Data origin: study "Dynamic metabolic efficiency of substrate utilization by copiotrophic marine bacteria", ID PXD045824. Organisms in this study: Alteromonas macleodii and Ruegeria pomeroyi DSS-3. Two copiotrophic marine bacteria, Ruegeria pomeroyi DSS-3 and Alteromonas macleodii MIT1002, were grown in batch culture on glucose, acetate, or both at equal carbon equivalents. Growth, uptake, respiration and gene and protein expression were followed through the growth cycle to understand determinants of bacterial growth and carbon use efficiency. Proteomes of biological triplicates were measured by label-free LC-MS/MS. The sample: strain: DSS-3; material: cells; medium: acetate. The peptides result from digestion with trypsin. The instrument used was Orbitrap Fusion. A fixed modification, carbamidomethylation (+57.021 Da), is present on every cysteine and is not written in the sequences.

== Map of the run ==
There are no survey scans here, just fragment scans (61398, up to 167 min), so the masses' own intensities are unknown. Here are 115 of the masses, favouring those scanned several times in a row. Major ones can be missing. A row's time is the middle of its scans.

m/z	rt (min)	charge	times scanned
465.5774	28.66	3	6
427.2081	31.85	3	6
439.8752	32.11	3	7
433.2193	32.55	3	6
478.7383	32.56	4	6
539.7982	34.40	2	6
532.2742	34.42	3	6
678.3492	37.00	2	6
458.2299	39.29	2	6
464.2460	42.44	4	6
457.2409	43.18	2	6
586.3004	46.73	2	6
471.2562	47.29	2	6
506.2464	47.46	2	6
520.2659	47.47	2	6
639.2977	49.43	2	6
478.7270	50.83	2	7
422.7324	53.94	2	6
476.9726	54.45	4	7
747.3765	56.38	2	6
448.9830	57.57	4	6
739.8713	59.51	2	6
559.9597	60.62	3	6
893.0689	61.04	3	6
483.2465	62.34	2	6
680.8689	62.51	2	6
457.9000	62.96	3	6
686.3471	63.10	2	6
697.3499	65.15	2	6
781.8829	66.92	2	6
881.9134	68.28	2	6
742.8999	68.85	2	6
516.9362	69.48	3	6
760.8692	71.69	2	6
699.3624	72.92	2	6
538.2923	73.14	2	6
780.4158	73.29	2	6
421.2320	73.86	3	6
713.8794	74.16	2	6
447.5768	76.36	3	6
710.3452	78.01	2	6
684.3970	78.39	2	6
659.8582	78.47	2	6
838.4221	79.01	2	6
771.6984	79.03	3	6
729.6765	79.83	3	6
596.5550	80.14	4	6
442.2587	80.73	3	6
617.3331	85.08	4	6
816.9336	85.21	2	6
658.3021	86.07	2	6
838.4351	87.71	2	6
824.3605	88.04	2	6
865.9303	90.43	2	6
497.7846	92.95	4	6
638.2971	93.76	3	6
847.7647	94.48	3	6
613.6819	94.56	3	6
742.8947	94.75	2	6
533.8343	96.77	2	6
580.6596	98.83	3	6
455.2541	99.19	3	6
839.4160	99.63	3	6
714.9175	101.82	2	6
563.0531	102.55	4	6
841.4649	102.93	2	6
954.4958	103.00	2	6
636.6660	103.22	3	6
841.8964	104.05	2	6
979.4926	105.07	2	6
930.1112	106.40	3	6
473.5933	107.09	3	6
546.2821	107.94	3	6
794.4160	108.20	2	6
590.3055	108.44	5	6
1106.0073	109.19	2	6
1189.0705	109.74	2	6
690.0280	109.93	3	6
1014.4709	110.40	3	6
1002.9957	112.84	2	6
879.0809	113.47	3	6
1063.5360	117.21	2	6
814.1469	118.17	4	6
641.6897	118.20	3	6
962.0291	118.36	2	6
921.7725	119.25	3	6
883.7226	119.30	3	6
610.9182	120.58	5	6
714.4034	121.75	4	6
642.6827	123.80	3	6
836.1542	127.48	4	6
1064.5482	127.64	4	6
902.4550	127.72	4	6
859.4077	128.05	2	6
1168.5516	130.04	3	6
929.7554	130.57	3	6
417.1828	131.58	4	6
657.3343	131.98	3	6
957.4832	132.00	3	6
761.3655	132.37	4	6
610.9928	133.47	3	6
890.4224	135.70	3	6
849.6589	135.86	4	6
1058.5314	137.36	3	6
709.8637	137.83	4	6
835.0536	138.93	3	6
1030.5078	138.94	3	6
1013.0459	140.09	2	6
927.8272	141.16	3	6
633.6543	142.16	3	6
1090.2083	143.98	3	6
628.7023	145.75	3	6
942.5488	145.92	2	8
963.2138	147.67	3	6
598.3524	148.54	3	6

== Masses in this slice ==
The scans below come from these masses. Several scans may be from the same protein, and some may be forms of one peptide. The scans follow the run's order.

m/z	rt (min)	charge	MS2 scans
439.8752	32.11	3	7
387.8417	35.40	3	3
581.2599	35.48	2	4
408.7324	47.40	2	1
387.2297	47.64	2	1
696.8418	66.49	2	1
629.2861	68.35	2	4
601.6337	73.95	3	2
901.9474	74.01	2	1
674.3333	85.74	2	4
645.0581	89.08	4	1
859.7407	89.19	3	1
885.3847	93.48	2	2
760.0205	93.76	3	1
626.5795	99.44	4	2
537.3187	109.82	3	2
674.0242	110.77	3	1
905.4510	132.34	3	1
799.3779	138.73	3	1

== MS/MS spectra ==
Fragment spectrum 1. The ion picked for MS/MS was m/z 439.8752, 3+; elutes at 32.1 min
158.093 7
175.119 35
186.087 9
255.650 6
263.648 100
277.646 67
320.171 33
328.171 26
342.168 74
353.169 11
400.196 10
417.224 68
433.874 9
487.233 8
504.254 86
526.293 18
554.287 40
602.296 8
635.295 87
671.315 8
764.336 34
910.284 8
Identified fragments: 175.119 = y1 +R | 504.254 = y5 | 635.295 = y6 +M | 764.336 = y7 +E | 320.171 = b2 +RY | 417.224 = b3 +P | 554.287 = b4 +H | 277.646 = b4++ | 342.168 = b5++ +E | 158.093 = y1-NH3 | 400.196 = b3-NH3 | 526.293 = a4 | 433.874 = p-H2O+++ | 186.087 = GQ internal
Likeliest peptide: RYPHEMSGGQR (confidence 0.99)

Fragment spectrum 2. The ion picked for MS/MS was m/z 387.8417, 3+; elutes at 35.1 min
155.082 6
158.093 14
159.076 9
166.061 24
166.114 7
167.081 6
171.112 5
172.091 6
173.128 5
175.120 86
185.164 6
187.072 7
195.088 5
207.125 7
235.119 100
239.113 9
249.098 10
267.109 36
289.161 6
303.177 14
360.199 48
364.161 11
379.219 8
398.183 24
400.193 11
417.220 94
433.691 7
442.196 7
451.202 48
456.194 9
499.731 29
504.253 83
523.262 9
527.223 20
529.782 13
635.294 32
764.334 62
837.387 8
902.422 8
Against scan 1, the neutral mass is about 156.10 Da lighter. The peaks in common include that scan's y1, y5, y6 and y7. Moved by the same mass: that scan's b4 to 398.183 (b3 here).
Identified fragments: 175.120 = y1 +R | 303.177 = y2 +Q | 360.199 = y3 +G | 417.220 = y4 +G | 504.253 = y5 +S | 635.294 = y6 +M | 764.334 = y7 +E | 451.202 = y8++ +H | 499.731 = y9++ +P | 398.183 = b3 +YPH | 527.223 = b4 +E | 158.093 = y1-NH3 | 172.091 = y3-NH3++ | 400.193 = y4-NH3 | 442.196 = y8-H2O++ | 207.125 = PH-CO internal | 235.119 = PH internal | 239.113 = HE-CO internal | 249.098 = HE-H2O internal | 267.109 = HE internal | 364.161 = PHE internal
Likeliest peptide: YPHEMSGGQR (confidence 0.99)

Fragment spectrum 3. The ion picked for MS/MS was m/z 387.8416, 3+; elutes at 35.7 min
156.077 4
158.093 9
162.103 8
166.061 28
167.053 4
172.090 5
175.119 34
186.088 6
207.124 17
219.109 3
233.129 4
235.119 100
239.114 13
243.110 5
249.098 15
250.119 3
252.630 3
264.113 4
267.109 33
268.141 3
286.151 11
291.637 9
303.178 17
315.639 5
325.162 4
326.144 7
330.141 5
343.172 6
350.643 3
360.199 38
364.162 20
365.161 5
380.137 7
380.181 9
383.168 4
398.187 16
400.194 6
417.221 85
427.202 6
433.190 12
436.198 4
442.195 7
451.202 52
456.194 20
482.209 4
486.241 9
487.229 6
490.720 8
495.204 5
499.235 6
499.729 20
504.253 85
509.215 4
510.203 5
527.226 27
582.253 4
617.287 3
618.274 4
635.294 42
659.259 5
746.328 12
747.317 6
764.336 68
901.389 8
The same precursor as scan 2. The peaks in common include scan 2's y2, y3, y4, y5, y6, y7, y8++ and y9++.
Identified fragments: 175.119 = y1 +R | 303.178 = y2 +Q | 360.199 = y3 +G | 417.221 = y4 +G | 504.253 = y5 +S | 252.630 = y5++ | 635.294 = y6 +M | 764.336 = y7 +E | 901.389 = y8 +H | 451.202 = y8++ | 499.729 = y9++ +P | 398.187 = b3 +YPH | 527.226 = b4 +E | 264.113 = b4++ | 158.093 = y1-NH3 | 286.151 = y2-NH3 | 343.172 = y3-NH3 | 172.090 = y3-NH3++ | 400.194 = y4-NH3 | 486.241 = y5-H2O | 487.229 = y5-NH3 | 617.287 = y6-H2O | 746.328 = y7-H2O | 442.195 = y8-H2O++ | 490.720 = y9-H2O++ | 243.110 = b2-H2O | 509.215 = b4-H2O | 233.129 = a2 | 186.088 = GQ internal | 207.124 = PH-CO internal | 235.119 = PH internal | 239.114 = HE-CO internal | 249.098 = HE-H2O internal | 267.109 = HE internal | 330.141 = SGGQ internal | 364.162 = PHE internal | 495.204 = PHEM internal
Likeliest peptide: YPHEMSGGQR (confidence 0.99)

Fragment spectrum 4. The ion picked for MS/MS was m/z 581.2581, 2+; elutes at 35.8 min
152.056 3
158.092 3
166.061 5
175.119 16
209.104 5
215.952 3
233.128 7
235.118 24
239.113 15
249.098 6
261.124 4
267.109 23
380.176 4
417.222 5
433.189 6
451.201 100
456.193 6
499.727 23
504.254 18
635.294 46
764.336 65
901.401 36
Same neutral mass as scan 3, at another charge and at about the same time. Recurring here: that scan's y1, y4, y5, y6, y7, y8, y8++ and y9++.
Identified fragments: 175.119 = y1 +R | 417.222 = y4 +GGQ | 504.254 = y5 +S | 635.294 = y6 +M | 764.336 = y7 +E | 901.401 = y8 +H | 451.201 = y8++ | 499.727 = y9++ +P | 261.124 = b2 +YP | 158.092 = y1-NH3 | 380.176 = b3-H2O | 233.128 = a2 | 235.118 = PH internal | 239.113 = HE-CO internal | 249.098 = HE-H2O internal | 267.109 = HE internal
Likeliest peptide: YPHEMSGGQR (confidence 0.99)

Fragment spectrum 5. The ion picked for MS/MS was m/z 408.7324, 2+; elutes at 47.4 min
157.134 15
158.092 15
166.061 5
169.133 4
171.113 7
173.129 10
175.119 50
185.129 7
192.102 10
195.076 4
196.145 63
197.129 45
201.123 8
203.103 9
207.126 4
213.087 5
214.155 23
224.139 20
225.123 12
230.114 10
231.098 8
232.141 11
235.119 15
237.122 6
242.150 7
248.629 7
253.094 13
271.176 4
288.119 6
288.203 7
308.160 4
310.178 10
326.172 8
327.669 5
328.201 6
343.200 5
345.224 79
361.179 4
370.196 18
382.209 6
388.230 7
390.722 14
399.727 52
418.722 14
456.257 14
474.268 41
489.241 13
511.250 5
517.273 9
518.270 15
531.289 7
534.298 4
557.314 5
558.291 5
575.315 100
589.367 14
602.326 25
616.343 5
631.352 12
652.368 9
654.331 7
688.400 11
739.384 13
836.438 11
Identified fragments: 175.119 = y1 +R | 288.203 = y2 +L | 345.224 = y3 +G | 474.268 = y4 +E | 575.315 = y5 +T | 688.400 = y6 +L | 242.150 = b2 +QL | 343.200 = b3 +T | 158.092 = y1-NH3 | 271.176 = y2-NH3 | 328.201 = y3-NH3 | 456.257 = y4-H2O | 558.291 = y5-NH3 | 224.139 = b2-H2O | 225.123 = b2-NH3 | 326.172 = b3-NH3 | 511.250 = b5-H2O | 214.155 = a2 | 399.727 = p-H2O++ | 171.113 = GL internal | 203.103 = TE-CO internal | 213.087 = TE-H2O internal | 231.098 = TE internal | 288.119 = TEG internal
Likeliest peptide: QLTEGLR (confidence 0.99)

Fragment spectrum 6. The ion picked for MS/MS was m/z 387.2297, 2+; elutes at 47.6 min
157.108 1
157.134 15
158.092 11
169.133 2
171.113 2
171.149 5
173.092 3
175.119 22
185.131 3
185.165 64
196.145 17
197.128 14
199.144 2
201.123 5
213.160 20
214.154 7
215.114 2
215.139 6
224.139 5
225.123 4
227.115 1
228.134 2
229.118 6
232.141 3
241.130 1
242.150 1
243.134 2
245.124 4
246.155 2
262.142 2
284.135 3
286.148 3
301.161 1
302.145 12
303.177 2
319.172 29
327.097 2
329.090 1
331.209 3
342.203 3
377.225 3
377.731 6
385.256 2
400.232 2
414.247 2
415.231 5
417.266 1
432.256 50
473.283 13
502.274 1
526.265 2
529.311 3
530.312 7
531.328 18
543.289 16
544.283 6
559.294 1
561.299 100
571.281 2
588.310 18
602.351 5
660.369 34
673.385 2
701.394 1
Identified fragments: 175.119 = y1 +R | 319.172 = y3 +GS | 432.256 = y4 +L | 561.299 = y5 +E | 660.369 = y6 +V | 213.160 = b2 +IV | 342.203 = b3 +E | 157.108 = y1-H2O | 158.092 = y1-NH3 | 245.124 = y2-NH3 | 301.161 = y3-H2O | 302.145 = y3-NH3 | 414.247 = y4-H2O | 415.231 = y4-NH3 | 543.289 = y5-H2O | 185.165 = a2 | 171.113 = LG internal | 201.123 = VE-CO internal | 215.139 = EL-CO internal | 225.123 = EL-H2O internal | 229.118 = VE internal | 243.134 = EL internal
Likeliest peptide: IVELGSR (confidence 0.99)

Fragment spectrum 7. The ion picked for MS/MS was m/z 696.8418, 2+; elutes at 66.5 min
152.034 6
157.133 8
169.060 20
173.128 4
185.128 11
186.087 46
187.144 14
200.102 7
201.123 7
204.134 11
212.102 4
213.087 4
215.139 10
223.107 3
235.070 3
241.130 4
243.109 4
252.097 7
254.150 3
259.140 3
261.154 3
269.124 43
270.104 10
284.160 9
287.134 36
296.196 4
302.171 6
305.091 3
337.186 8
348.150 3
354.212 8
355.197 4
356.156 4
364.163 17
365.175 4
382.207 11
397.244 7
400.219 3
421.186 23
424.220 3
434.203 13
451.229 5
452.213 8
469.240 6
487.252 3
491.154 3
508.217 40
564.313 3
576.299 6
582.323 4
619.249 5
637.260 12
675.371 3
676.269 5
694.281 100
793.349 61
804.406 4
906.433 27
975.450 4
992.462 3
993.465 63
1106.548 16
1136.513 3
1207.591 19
Identified fragments: 204.134 = y2 +GK | 364.163 = y3 +C | 421.186 = y4 +G | 508.217 = y5 +S | 637.260 = y6 +E | 694.281 = y7 +G | 793.349 = y8 +V | 906.433 = y9 +L | 993.465 = y10 +S | 1106.548 = y11 +L | 1207.591 = y12 +T | 186.087 = b2 +GQ | 287.134 = b3 +T | 400.219 = b4 +L | 487.252 = b5 +S | 619.249 = y6-H2O | 676.269 = y7-H2O | 975.450 = y10-H2O | 169.060 = b2-NH3 | 269.124 = b3-H2O | 270.104 = b3-NH3 | 382.207 = b4-H2O | 469.240 = b5-H2O | 582.323 = b6-H2O | 259.140 = a3 | 173.128 = LS-CO internal | 187.144 = TL-CO internal | 201.123 = LS internal | 215.139 = TL internal | 284.160 = TLS-H2O internal | 302.171 = TLS internal | 305.091 = SGC internal
Likeliest peptide: GQTLSLVGESGCGK (confidence 0.99)

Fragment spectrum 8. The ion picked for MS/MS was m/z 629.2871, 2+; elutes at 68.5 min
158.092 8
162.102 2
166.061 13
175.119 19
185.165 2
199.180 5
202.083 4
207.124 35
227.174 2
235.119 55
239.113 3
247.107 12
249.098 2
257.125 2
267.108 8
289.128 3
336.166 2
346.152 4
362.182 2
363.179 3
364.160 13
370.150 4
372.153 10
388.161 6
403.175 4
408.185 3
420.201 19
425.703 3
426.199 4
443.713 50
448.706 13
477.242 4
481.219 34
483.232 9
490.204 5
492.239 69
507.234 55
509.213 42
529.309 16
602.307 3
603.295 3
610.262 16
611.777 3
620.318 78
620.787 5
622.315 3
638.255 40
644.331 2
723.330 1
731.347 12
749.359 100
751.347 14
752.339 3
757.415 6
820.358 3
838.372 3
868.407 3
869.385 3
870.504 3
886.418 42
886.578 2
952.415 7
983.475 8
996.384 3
Identified fragments: 175.119 = y1 +R | 363.179 = y3 +GM | 420.201 = y4 +G | 507.234 = y5 +S | 620.318 = y6 +L | 749.359 = y7 +E | 886.418 = y8 +H | 443.713 = y8++ | 983.475 = y9 +P | 492.239 = y9++ | 372.153 = b3 +[-17.0265]-QYP | 509.213 = b4 +H | 638.255 = b5 +E | 751.347 = b6 +L | 838.372 = b7 +S | 952.415 = b9 +GG | 158.092 = y1-NH3 | 346.152 = y3-NH3 | 403.175 = y4-NH3 | 490.204 = y5-NH3 | 602.307 = y6-H2O | 603.295 = y6-NH3 | 731.347 = y7-H2O | 868.407 = y8-H2O | 869.385 = y8-NH3 | 483.232 = y9-H2O++ | 820.358 = b7-H2O | 247.107 = a2 | 481.219 = a4 | 610.262 = a5 | 202.083 = SGG internal | 207.124 = PH-CO internal | 235.119 = PH internal | 239.113 = HE-CO internal | 249.098 = HE-H2O internal | 267.108 = HE internal | 364.160 = PHE internal | 477.242 = PHEL internal
Likeliest peptide: [-17.0265]-QYPHELSGGMR (confidence 0.99)

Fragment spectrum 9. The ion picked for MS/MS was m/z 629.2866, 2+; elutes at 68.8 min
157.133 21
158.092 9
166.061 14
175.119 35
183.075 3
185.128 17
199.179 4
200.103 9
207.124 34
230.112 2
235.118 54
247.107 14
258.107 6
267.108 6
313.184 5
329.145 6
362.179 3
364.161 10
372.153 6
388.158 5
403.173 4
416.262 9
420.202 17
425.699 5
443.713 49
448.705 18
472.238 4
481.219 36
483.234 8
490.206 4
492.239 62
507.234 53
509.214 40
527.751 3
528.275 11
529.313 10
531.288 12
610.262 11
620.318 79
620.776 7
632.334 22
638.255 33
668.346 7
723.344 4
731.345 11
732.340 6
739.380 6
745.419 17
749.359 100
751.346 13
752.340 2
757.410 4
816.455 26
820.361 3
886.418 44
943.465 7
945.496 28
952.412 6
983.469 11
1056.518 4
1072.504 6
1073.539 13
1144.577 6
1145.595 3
The same precursor as scan 8 and at about the same time. Recurring here: scan 8's y4, y5, y6, y7, y8, y8++, y9 and y9++.
Identified fragments: 175.119 = y1 +R | 420.202 = y4 +GGM | 507.234 = y5 +S | 620.318 = y6 +L | 749.359 = y7 +E | 886.418 = y8 +H | 443.713 = y8++ | 983.469 = y9 +P | 492.239 = y9++ | 372.153 = b3 +[-17.0265]-QYP | 509.214 = b4 +H | 638.255 = b5 +E | 751.346 = b6 +L | 952.412 = b9 +SGG | 158.092 = y1-NH3 | 403.173 = y4-NH3 | 490.206 = y5-NH3 | 731.345 = y7-H2O | 732.340 = y7-NH3 | 483.234 = y9-H2O++ | 820.361 = b7-H2O | 247.107 = a2 | 481.219 = a4 | 610.262 = a5 | 723.344 = a6 | 620.776 = p-NH3++ | 207.124 = PH-CO internal | 235.118 = PH internal | 267.108 = HE internal | 364.161 = PHE internal
Likeliest peptide: [-17.0265]-QYPHELSGGMR (confidence 0.99)
Probable second peptide in the scan: ALEGFAHDGLAR (2+), giving 185.128 = b2 | 416.262 = y4 | 531.288 = y5 | 668.346 = y6 | 739.380 = y7

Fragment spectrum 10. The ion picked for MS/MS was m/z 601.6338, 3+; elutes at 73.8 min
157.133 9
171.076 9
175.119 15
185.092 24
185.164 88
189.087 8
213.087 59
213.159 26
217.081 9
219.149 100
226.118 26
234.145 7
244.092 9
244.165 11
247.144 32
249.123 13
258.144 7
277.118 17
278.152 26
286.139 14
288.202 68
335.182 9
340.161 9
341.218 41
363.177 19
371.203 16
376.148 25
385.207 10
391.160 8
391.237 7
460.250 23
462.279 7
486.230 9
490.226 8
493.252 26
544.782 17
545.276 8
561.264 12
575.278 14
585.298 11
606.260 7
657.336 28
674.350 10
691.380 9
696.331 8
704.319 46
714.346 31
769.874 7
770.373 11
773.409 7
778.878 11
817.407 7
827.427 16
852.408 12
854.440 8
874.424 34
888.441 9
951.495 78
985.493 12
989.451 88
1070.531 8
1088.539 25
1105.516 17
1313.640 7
Identified fragments: 278.152 = y2 +MK | 391.237 = y3 +L | 462.279 = y4 +A | 691.380 = y6 +TQ | 854.440 = y7 +Y | 951.495 = y8 +P | 1088.539 = y9 +H | 544.782 = y9++ | 657.336 = y11++ +PQ | 778.878 = y13++ +EN | 247.144 = b2 +VF | 490.226 = b4 +EN | 852.408 = b7 +PQH | 674.350 = y6-NH3 | 1070.531 = y9-H2O | 769.874 = y13-H2O++ | 770.373 = y13-NH3++ | 219.149 = a2 | 340.161 = NPQ internal | 363.177 = PQH internal | 391.160 = FEN internal | 561.264 = PYTQA internal
Likeliest peptide: VFENPQHPYTQALMK (confidence 0.99)
Probable second peptide in the scan: LVDGIEDGDLR (2+), giving 175.119 = y1 | 213.159 = b2 | 288.202 = y2 | 385.207 = b4 | 460.250 = y4 | 575.278 = y5 | 704.319 = y6 | 817.407 = y7 | 874.424 = y8 | 989.451 = y9

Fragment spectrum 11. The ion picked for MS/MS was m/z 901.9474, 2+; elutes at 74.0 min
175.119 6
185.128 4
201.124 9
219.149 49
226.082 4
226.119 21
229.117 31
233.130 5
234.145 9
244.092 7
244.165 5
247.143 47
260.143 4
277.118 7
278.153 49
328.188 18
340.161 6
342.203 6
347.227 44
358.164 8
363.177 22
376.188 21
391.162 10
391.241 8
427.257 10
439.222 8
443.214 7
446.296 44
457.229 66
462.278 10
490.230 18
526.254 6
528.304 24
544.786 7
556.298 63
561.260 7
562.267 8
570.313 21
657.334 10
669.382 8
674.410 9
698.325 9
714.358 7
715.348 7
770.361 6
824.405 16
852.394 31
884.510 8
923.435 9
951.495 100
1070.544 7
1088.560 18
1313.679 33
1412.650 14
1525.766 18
Same neutral mass as scan 10, in a different charge state and at about the same time. The peaks in common include scan 10's b7, y2, y3, y4, y8, y9, y9++ and y11++.
Identified fragments: 278.153 = y2 +MK | 391.241 = y3 +L | 462.278 = y4 +A | 951.495 = y8 | 1088.560 = y9 +H | 544.786 = y9++ | 1313.679 = y11 +PQ | 657.334 = y11++ | 714.358 = y12++ +N | 247.143 = b2 +VF | 376.188 = b3 +E | 490.230 = b4 +N | 715.348 = b6 +PQ | 852.394 = b7 +H | 1412.650 = b12 | 1525.766 = b13 +L | 260.143 = y2-H2O | 1070.544 = y9-H2O | 770.361 = y13-NH3++ | 698.325 = b6-NH3 | 219.149 = a2 | 824.405 = a7 | 185.128 = AL internal | 226.082 = EN-H2O internal | 226.119 = PQ internal | 244.092 = EN internal | 277.118 = FE internal | 340.161 = NPQ internal | 363.177 = PQH internal | 391.162 = FEN internal
Likeliest peptide: VFENPQHPYTQALMK (confidence 0.99)

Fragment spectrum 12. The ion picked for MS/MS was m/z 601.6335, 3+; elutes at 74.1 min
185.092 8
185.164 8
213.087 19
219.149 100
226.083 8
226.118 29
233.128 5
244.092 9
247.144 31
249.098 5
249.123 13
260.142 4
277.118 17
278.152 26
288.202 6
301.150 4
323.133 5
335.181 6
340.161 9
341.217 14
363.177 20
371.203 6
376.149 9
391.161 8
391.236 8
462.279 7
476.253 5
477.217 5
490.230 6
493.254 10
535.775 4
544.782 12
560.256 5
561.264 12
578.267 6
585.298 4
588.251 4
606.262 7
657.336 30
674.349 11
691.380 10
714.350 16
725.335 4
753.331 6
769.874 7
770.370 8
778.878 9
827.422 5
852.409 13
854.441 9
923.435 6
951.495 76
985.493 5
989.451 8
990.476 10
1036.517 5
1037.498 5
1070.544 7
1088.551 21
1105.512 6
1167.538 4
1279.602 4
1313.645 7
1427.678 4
Same precursor as scan 10 and at about the same time. Recurring here: scan 10's y4, y6, y7, y8, y9, y9++, y11++ and y13++.
Identified fragments: 278.152 = y2 +MK | 391.236 = y3 +L | 462.279 = y4 +A | 691.380 = y6 +TQ | 854.441 = y7 +Y | 951.495 = y8 +P | 476.253 = y8++ | 1088.551 = y9 +H | 544.782 = y9++ | 657.336 = y11++ +PQ | 714.350 = y12++ +N | 778.878 = y13++ +E | 247.144 = b2 +VF | 490.230 = b4 +EN | 852.409 = b7 +PQH | 260.142 = y2-H2O | 674.349 = y6-NH3 | 1070.544 = y9-H2O | 535.775 = y9-H2O++ | 769.874 = y13-H2O++ | 770.370 = y13-NH3++ | 219.149 = a2 | 226.083 = EN-H2O internal | 226.118 = PQ internal | 244.092 = EN internal | 249.123 = FE-CO internal | 277.118 = FE internal | 301.150 = TQA internal | 340.161 = NPQ internal | 363.177 = PQH internal | 391.161 = FEN internal | 477.217 = NPQH internal | 561.264 = PYTQA internal
Likeliest peptide: VFENPQHPYTQALMK (confidence 0.99)

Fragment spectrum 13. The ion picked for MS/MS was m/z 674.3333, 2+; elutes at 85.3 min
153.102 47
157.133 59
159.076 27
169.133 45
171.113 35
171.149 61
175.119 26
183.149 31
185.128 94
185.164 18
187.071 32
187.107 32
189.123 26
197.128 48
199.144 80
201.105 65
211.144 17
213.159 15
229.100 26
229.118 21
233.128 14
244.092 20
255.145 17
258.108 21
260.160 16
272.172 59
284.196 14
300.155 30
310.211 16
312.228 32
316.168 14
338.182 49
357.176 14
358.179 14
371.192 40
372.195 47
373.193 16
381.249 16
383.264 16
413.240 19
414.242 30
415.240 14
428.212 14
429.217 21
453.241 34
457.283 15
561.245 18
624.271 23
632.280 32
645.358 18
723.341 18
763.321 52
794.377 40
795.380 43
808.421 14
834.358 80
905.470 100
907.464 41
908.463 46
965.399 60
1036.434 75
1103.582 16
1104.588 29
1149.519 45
Identified fragments: 175.119 = y1 +R | 272.172 = y2 +P | 561.245 = y4 +CE | 632.280 = y5 +A | 763.321 = y6 +M | 834.358 = y7 +A | 965.399 = y8 +M | 1036.434 = y9 +A | 1149.519 = y10 +I | 199.144 = b2 +VV | 312.228 = b3 +I | 383.264 = b4 +A | 255.145 = y2-NH3 | 171.149 = a2 | 284.196 = VIA internal | 316.168 = IAM internal | 415.240 = VIAM internal
Likeliest peptide: VVIAMAMACEPR (confidence 0.99)

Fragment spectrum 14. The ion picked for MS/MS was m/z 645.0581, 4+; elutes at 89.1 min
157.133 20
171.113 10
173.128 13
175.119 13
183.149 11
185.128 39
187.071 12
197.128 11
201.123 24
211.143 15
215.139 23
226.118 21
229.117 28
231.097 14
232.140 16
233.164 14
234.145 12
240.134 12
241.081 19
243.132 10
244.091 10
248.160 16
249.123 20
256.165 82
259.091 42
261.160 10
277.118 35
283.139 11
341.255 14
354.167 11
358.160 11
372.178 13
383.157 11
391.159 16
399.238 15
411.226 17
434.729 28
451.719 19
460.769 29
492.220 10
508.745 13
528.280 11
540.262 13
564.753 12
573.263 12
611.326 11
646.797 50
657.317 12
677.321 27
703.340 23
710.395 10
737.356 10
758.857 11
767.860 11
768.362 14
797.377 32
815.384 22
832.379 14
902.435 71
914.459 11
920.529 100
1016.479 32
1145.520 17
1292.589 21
Identified fragments: 248.160 = y2 +TK | 411.226 = y3 +Y | 540.262 = y4 +E | 677.321 = y5 +H | 902.435 = y7 +PQ | 451.719 = y7++ | 1016.479 = y8 +N | 508.745 = y8++ | 1145.520 = y9 +E | 573.263 = y9++ | 1292.589 = y10 +F | 646.797 = y10++ | 703.340 = y11++ +I | 767.860 = y12++ +E | 832.379 = y13++ +E | 399.238 = b4 | 528.280 = b5 +E | 657.317 = b6 +E | 815.384 = b8 +GT | 914.459 = b9 +V | 564.753 = y9-NH3++ | 758.857 = y12-H2O++ | 283.139 = b3-NH3 | 797.377 = b8-H2O | 354.167 = EEI-H2O internal | 358.160 = VEE internal | 372.178 = EEI internal | 391.159 = FEN internal | 492.220 = PQHE internal | 768.362 = y12++ 13C
Likeliest peptide: GNKVEEGTVEEIFENPQHEYTK (confidence 0.99)

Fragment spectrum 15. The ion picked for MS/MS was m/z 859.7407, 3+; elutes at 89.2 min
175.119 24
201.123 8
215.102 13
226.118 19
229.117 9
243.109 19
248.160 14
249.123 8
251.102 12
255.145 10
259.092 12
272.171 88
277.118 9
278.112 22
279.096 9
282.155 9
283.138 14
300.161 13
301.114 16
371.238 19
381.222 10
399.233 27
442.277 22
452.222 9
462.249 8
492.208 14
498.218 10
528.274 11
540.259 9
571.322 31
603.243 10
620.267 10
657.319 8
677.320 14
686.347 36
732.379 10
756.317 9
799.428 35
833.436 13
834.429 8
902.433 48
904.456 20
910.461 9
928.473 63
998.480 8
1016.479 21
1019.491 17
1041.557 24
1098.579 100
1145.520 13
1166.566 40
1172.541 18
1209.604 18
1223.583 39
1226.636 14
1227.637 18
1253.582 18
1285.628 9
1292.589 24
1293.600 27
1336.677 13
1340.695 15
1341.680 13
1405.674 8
The same neutral mass as scan 14, in a different charge state and at about the same time. The peaks in common include that scan's b6, y2, y4, y5, y7, y8, y9 and y10.
Identified fragments: 248.160 = y2 +TK | 540.259 = y4 +EY | 677.320 = y5 +H | 902.433 = y7 +PQ | 1016.479 = y8 +N | 1145.520 = y9 +E | 1292.589 = y10 +F | 1405.674 = y11 +I | 300.161 = b3 +GNK | 399.233 = b4 +V | 528.274 = b5 +E | 657.319 = b6 +E | 1172.541 = b11 | 1285.628 = b12 +I | 1019.491 = b18++ | 998.480 = y8-H2O | 282.155 = b3-H2O | 283.138 = b3-NH3 | 381.222 = b4-H2O | 272.171 = a3 | 1293.600 = y10 13C
Likeliest peptide: GNKVEEGTVEEIFENPQHEYTK (confidence 0.99)
Probable second peptide in the scan: VDYNQGLEIDEAVPR (2+), giving 175.119 = y1 | 215.102 = b2 | 371.238 = y3 | 442.277 = y4 | 492.208 = b4 | 571.322 = y5 | 620.267 = b5 | 686.347 = y6 | 799.428 = y7 | 928.473 = y8 | 1041.557 = y9 | 1098.579 = y10 | 1226.636 = y11

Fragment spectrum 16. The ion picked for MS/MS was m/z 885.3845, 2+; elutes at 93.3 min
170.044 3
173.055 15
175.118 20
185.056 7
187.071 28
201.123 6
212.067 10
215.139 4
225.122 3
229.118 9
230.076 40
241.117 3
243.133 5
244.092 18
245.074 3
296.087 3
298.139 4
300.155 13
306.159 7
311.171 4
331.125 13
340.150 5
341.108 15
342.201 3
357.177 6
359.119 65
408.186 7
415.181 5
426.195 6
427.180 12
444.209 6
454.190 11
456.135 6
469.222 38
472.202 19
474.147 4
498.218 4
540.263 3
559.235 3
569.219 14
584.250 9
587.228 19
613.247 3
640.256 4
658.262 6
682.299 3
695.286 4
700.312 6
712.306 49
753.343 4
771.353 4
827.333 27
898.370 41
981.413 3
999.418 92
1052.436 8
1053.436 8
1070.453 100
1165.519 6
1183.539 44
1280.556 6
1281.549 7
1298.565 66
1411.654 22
Identified fragments: 175.118 = y1 +R | 306.159 = y2 +M | 469.222 = y3 +Y | 584.250 = y4 +D | 712.306 = y5 +Q | 827.333 = y6 +D | 898.370 = y7 +A | 999.418 = y8 +T | 1070.453 = y9 +A | 1183.539 = y10 +L | 1298.565 = y11 +D | 1411.654 = y12 +L | 173.055 = b2 +DG | 230.076 = b3 +G | 359.119 = b4 +E | 472.202 = b5 +L | 587.228 = b6 +D | 700.312 = b7 +L | 771.353 = b8 +A | 695.286 = y5-NH3 | 981.413 = y8-H2O | 1052.436 = y9-H2O | 1053.436 = y9-NH3 | 1165.519 = y10-H2O | 1280.556 = y11-H2O | 1281.549 = y11-NH3 | 212.067 = b3-H2O | 341.108 = b4-H2O | 454.190 = b5-H2O | 569.219 = b6-H2O | 682.299 = b7-H2O | 753.343 = b8-H2O | 331.125 = a4 | 444.209 = a5 | 559.235 = a6 | 187.071 = GE internal | 201.123 = LD-CO internal | 215.139 = EL-CO internal | 225.122 = EL-H2O internal | 229.118 = LD internal | 243.133 = EL internal | 244.092 = DQ internal | 300.155 = GEL internal | 342.201 = LDL internal | 357.177 = GGEL internal | 415.181 = GELD internal
Likeliest peptide: DGGELDLATADQDYMR (confidence 0.99)

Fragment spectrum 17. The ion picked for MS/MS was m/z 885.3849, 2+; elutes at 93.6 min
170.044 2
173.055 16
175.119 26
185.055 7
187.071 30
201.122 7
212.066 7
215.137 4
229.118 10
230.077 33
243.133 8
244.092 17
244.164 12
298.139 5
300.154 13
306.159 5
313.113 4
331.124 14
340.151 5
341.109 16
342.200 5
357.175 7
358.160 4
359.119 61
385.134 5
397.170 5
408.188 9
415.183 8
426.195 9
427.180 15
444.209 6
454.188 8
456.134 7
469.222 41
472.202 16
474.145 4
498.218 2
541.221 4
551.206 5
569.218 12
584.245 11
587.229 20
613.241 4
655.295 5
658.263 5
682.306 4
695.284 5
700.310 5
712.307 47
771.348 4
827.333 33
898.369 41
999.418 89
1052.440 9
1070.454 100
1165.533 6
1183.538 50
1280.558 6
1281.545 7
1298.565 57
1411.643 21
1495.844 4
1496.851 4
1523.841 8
Same precursor as scan 16 and at about the same time. The peaks in common include that scan's y5, y6, y7, y8, y9, y10, y11 and y12.
Identified fragments: 175.119 = y1 +R | 306.159 = y2 +M | 469.222 = y3 +Y | 584.245 = y4 +D | 712.307 = y5 +Q | 827.333 = y6 +D | 898.369 = y7 +A | 999.418 = y8 +T | 1070.454 = y9 +A | 1183.538 = y10 +L | 1298.565 = y11 +D | 1411.643 = y12 +L | 173.055 = b2 +DG | 230.077 = b3 +G | 359.119 = b4 +E | 472.202 = b5 +L | 587.229 = b6 +D | 700.310 = b7 +L | 771.348 = b8 +A | 695.284 = y5-NH3 | 1052.440 = y9-H2O | 1165.533 = y10-H2O | 1280.558 = y11-H2O | 1281.545 = y11-NH3 | 212.066 = b3-H2O | 341.109 = b4-H2O | 454.188 = b5-H2O | 569.218 = b6-H2O | 682.306 = b7-H2O | 331.124 = a4 | 444.209 = a5 | 187.071 = GE internal | 201.122 = LD-CO internal | 215.137 = EL-CO internal | 229.118 = LD internal | 243.133 = EL internal | 244.092 = DQ internal | 300.154 = GEL internal | 340.151 = ELD-H2O internal | 342.200 = LDL internal | 357.175 = GGEL internal | 358.160 = ELD internal | 415.183 = GELD internal
Likeliest peptide: DGGELDLATADQDYMR (confidence 0.99)

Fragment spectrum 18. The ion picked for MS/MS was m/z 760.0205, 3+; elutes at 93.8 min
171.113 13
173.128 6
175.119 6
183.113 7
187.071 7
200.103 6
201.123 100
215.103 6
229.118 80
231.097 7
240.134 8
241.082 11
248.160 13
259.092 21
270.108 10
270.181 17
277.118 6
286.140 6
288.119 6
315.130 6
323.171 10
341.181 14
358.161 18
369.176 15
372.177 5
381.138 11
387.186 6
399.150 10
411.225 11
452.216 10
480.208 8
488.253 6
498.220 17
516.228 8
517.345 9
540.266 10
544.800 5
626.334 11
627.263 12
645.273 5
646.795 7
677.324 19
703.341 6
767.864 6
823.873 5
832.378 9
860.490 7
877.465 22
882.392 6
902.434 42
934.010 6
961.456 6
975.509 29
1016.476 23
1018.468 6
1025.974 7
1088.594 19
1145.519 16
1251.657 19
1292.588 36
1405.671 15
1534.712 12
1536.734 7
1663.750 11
Against scan 15, this peptide measures about 299.16 Da lighter. Recurring here: that scan's y2, y4, y5, y7, y8, y9, y10 and y11. Shifted by that mass: that scan's b5 to 229.118 (b2 here), b6 to 358.161 (b3 here).
Identified fragments: 248.160 = y2 +TK | 411.225 = y3 +Y | 540.266 = y4 +E | 677.324 = y5 +H | 902.434 = y7 +PQ | 1016.476 = y8 +N | 1145.519 = y9 +E | 1292.588 = y10 +F | 646.795 = y10++ | 1405.671 = y11 +I | 703.341 = y11++ | 1534.712 = y12 +E | 767.864 = y12++ | 1663.750 = y13 +E | 832.378 = y13++ | 229.118 = b2 +VE | 358.161 = b3 +E | 516.228 = b5 +GT | 823.873 = y13-NH3++ | 498.220 = b5-H2O | 201.123 = a2 | 187.071 = EG internal | 231.097 = EE-CO internal | 241.082 = EE-H2O internal | 259.092 = EE internal | 270.108 = EGT-H2O internal | 277.118 = FE internal | 288.119 = EGT internal | 372.177 = EEI internal | 387.186 = EGTV internal
Likeliest peptide: VEEGTVEEIFENPQHEYTK (confidence 0.99)

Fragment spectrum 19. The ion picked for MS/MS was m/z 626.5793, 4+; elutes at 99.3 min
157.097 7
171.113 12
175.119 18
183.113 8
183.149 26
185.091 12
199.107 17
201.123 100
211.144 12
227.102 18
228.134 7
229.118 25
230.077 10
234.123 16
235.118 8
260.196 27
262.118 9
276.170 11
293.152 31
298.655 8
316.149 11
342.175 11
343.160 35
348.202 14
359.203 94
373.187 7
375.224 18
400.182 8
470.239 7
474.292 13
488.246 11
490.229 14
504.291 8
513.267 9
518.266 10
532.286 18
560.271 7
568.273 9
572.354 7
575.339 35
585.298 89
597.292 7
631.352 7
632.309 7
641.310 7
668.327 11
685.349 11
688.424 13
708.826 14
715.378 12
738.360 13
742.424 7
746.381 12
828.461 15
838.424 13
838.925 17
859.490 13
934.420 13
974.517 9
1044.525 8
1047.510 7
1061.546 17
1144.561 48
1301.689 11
Identified fragments: 175.119 = y1 +R | 359.203 = y3 +PS | 488.246 = y4 +E | 585.298 = y5 +P | 293.152 = y5++ | 934.420 = y8 +GYE | 1047.510 = y9 +I | 1144.561 = y10 +P | 641.310 = y11++ +H | 746.381 = y13++ +PI | 838.424 = y15++ +PS | 229.118 = b2 +DL | 343.160 = b3 +N | 490.229 = b4 +F | 715.378 = b6 +KP | 828.461 = b7 +I | 342.175 = y3-NH3 | 470.239 = y4-H2O | 568.273 = y5-NH3 | 632.309 = y11-H2O++ | 201.123 = a2 | 157.097 = PS-CO internal | 183.149 = PI-CO internal | 185.091 = PS internal | 199.107 = EP-CO internal | 211.144 = PI internal | 227.102 = EP internal | 228.134 = LN internal | 234.123 = NF-CO internal | 235.118 = HP internal | 262.118 = NF internal | 276.170 = FK internal | 348.202 = PIH internal | 532.286 = PSPIH internal | 560.271 = PIGYE internal | 838.925 = y15++ 13C
Likeliest peptide: DLNFKPIPSPIHPIGYEPEPSR (confidence 0.99)
Probable second peptide in the scan: VADNITAMSDGNLTVDLK (3+), giving 171.113 = b2 | 260.196 = y2 | 375.224 = y3 | 400.182 = b4 | 474.292 = y4 | 513.267 = b5 | 575.339 = y5 | 685.349 = b7 | 688.424 = y6 | 859.490 = y8 | 974.517 = y9 | 1061.546 = y10

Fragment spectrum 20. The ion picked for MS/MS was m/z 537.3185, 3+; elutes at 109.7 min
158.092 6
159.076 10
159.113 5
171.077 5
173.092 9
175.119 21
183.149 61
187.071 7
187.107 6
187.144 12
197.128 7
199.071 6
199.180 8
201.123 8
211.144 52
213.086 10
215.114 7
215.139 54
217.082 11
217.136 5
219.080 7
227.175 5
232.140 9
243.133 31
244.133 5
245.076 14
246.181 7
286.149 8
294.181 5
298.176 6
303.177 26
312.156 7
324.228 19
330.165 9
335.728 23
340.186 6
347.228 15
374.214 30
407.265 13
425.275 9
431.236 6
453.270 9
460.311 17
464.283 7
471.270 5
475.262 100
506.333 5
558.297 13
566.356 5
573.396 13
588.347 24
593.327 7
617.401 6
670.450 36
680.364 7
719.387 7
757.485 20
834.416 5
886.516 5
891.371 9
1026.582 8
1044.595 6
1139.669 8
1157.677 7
Identified fragments: 246.181 = y2 +VK | 347.228 = y3 +T | 460.311 = y4 +L | 573.396 = y5 +L | 670.450 = y6 +P | 335.728 = y6++ | 757.485 = y7 +S | 886.516 = y8 +E | 1044.595 = y10 +GT | 1157.677 = y11 +I | 243.133 = b2 +IE | 340.186 = b3 +P | 453.270 = b4 +I | 566.356 = b5 +I | 1026.582 = y10-H2O | 1139.669 = y11-H2O | 215.139 = a2 | 425.275 = a4 | 298.176 = SPL internal | 324.228 = PII internal
Likeliest peptide: IEPIIGTESPLLTVK (confidence 0.99)
Probable second peptide in the scan: LTDMSVEDMITAAGR (3+), giving 175.119 = y1 | 232.140 = y2 | 303.177 = y3 | 330.165 = b3 | 374.214 = y4 | 475.262 = y5 | 588.347 = y6 | 719.387 = y7 | 834.416 = y8 | 891.371 = b8

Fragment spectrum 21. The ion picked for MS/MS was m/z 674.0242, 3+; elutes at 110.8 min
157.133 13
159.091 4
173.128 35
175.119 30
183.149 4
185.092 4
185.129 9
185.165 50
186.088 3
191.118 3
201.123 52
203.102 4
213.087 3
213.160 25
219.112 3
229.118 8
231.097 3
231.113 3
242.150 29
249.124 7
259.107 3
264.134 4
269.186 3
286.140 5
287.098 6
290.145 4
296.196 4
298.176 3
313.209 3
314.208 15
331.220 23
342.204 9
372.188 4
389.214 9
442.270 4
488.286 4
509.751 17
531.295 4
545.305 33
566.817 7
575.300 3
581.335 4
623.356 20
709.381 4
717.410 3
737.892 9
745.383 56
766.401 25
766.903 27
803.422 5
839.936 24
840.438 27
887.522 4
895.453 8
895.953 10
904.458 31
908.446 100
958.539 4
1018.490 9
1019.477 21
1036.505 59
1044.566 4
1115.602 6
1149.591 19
Identified fragments: 175.119 = y1 +R | 331.220 = y2 +R | 531.295 = y9++ | 566.817 = y10++ +A | 623.356 = y11++ +I | 709.381 = y13++ +GD | 737.892 = y14++ +G | 766.401 = y15++ +G | 839.936 = y16++ +F | 904.458 = y17++ +E | 213.160 = b2 +LV | 342.204 = b3 +E | 313.209 = y2-H2O | 575.300 = y4-H2O | 1044.566 = y9-NH3 | 1115.602 = y10-NH3 | 895.453 = y17-H2O++ | 185.165 = a2 | 314.208 = a3 | 186.088 = AGG internal | 242.150 = IAG internal | 286.140 = GDI internal | 287.098 = GGGD internal | 766.903 = y15++ 13C | 840.438 = y16++ 13C | 895.953 = y17-H2O++ 13C
Likeliest peptide: LVEFGGGDIAGGQLLFDRR (confidence 0.99)

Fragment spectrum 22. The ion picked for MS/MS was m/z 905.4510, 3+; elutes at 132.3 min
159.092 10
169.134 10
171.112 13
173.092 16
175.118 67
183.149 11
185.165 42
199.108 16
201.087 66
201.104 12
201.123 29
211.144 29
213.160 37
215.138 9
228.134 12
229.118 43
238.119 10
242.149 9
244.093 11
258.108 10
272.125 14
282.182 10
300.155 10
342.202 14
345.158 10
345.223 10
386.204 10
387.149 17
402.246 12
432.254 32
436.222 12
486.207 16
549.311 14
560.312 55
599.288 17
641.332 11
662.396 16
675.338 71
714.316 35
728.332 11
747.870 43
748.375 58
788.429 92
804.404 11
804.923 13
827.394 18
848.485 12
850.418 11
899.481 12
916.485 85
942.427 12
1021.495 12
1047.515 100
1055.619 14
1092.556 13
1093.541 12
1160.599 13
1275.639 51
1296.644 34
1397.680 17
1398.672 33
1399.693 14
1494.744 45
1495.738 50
Identified fragments: 175.118 = y1 +R | 345.223 = y3 +GL | 432.254 = y4 +S | 560.312 = y5 +Q | 675.338 = y6 +D | 788.429 = y7 +L | 916.485 = y8 +Q | 1047.515 = y9 +M | 1160.599 = y10 +I | 1275.639 = y11 +D | 213.160 = b2 +LV | 342.202 = b3 +E | 641.332 = b6 +PMA | 827.394 = b8 +GE | 386.204 = y7-NH3++ | 185.165 = a2 | 171.112 = GL internal | 201.123 = VE-CO internal | 229.118 = VE internal | 242.149 = QL internal | 244.093 = DQ internal | 258.108 = AGE internal | 272.125 = DGV internal | 300.155 = GEI internal | 387.149 = DGVD internal | 599.288 = PMAGEI internal
Likeliest peptide: LVEPMAGEIDLDGVDIMQLDQSGLR (confidence 0.99)
Probable second peptide in the scan: AELPTGFDEWLFLNR (2+), giving 201.087 = b2 | 402.246 = y3 | 549.311 = y4 | 662.396 = y5 | 1397.680 = y11

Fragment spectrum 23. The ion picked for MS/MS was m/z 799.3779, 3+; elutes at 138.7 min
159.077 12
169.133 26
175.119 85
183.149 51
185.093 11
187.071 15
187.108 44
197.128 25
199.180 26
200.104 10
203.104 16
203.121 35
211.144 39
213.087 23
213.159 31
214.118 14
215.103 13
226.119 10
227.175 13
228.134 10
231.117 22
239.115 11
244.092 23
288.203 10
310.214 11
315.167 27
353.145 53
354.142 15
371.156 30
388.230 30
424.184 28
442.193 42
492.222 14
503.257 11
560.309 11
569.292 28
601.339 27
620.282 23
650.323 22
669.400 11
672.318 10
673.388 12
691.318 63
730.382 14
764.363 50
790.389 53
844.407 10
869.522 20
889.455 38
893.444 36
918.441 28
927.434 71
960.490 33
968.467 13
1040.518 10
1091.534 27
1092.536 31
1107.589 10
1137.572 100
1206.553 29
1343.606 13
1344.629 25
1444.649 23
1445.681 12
Identified fragments: 175.119 = y1 +R | 492.222 = y4 +MAD | 620.282 = y5 +Q | 691.318 = y6 +A | 790.389 = y7 +V | 889.455 = y8 +V | 960.490 = y9 +A | 1091.534 = y10 +M | 1206.553 = y11 +D | 1343.606 = y12 +H | 672.318 = y12++ | 1444.649 = y13 +T | 918.441 = y16++ +MFI | 844.407 = y15-NH3++ | 213.087 = b2-H2O | 371.156 = b4-H2O | 442.193 = b5-H2O | 203.104 = a2 | 354.142 = THD internal | 1092.536 = y10 13C
Likeliest peptide: ETGTAVMFITHDMAVVAQMADR as its M+2 isotope (confidence 0.99)

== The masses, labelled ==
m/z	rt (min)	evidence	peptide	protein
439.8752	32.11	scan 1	RYPHEMSGGQR	Glutathione import ATP-binding protein GsiA (Q5LPN5)
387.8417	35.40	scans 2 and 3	YPHEMSGGQR	Glutathione import ATP-binding protein GsiA (Q5LPN5)
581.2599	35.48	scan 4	YPHEMSGGQR	Glutathione import ATP-binding protein GsiA (Q5LPN5)
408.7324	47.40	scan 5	QLTEGLR	Glutathione import ATP-binding protein GsiA (Q5LPN5)
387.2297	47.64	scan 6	IVELGSR	Glutathione import ATP-binding protein GsiA (Q5LPN5)
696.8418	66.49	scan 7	GQTLSLVGESGCGK	Glutathione import ATP-binding protein GsiA (Q5LPN5)
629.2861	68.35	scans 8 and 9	[-17.0265]-QYPHELSGGMR	Glutathione import ATP-binding protein GsiA (Q5LPN5)
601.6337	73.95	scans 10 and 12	VFENPQHPYTQALMK	Glutathione import ATP-binding protein GsiA (Q5LPN5)
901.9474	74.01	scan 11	VFENPQHPYTQALMK	Glutathione import ATP-binding protein GsiA (Q5LPN5)
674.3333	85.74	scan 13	VVIAMAMACEPR	Glutathione import ATP-binding protein GsiA (Q5LPN5)
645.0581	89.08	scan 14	GNKVEEGTVEEIFENPQHEYTK	Glutathione import ATP-binding protein GsiA (Q5LPN5)
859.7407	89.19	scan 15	GNKVEEGTVEEIFENPQHEYTK	Glutathione import ATP-binding protein GsiA (Q5LPN5)
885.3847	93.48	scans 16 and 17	DGGELDLATADQDYMR	Glutathione import ATP-binding protein GsiA (Q5LPN5)
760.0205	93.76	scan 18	VEEGTVEEIFENPQHEYTK	Glutathione import ATP-binding protein GsiA (Q5LPN5)
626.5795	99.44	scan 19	DLNFKPIPSPIHPIGYEPEPSR	Glutathione import ATP-binding protein GsiA (Q5LPN5)
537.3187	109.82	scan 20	IEPIIGTESPLLTVK	Glutathione import ATP-binding protein GsiA (Q5LPN5)
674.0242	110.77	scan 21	LVEFGGGDIAGGQLLFDRR	Glutathione import ATP-binding protein GsiA (Q5LPN5)
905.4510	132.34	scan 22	LVEPMAGEIDLDGVDIMQLDQSGLR	Glutathione import ATP-binding protein GsiA (Q5LPN5)
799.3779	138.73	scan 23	ETGTAVMFITHDMAVVAQMADR as its M+2 isotope	Glutathione import ATP-binding protein GsiA (Q5LPN5)

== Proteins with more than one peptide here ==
- Scans 1, 2, 3, 4, 5, 6, 7, 8, 9, 10, 11, 12, 13, 14, 15, 16, 17, 18, 19, 20, 21, 22 and 23: 16 peptides of Glutathione import ATP-binding protein GsiA (SPO2813, Q5LPN5). These scans cover residues 59-93, 120-126, 158-168, 171-182, 211-232, 239-260, 291-305, 338-351, 361-385, 447-457, 530-536, 539-553 and 568-589 of its 621 residues.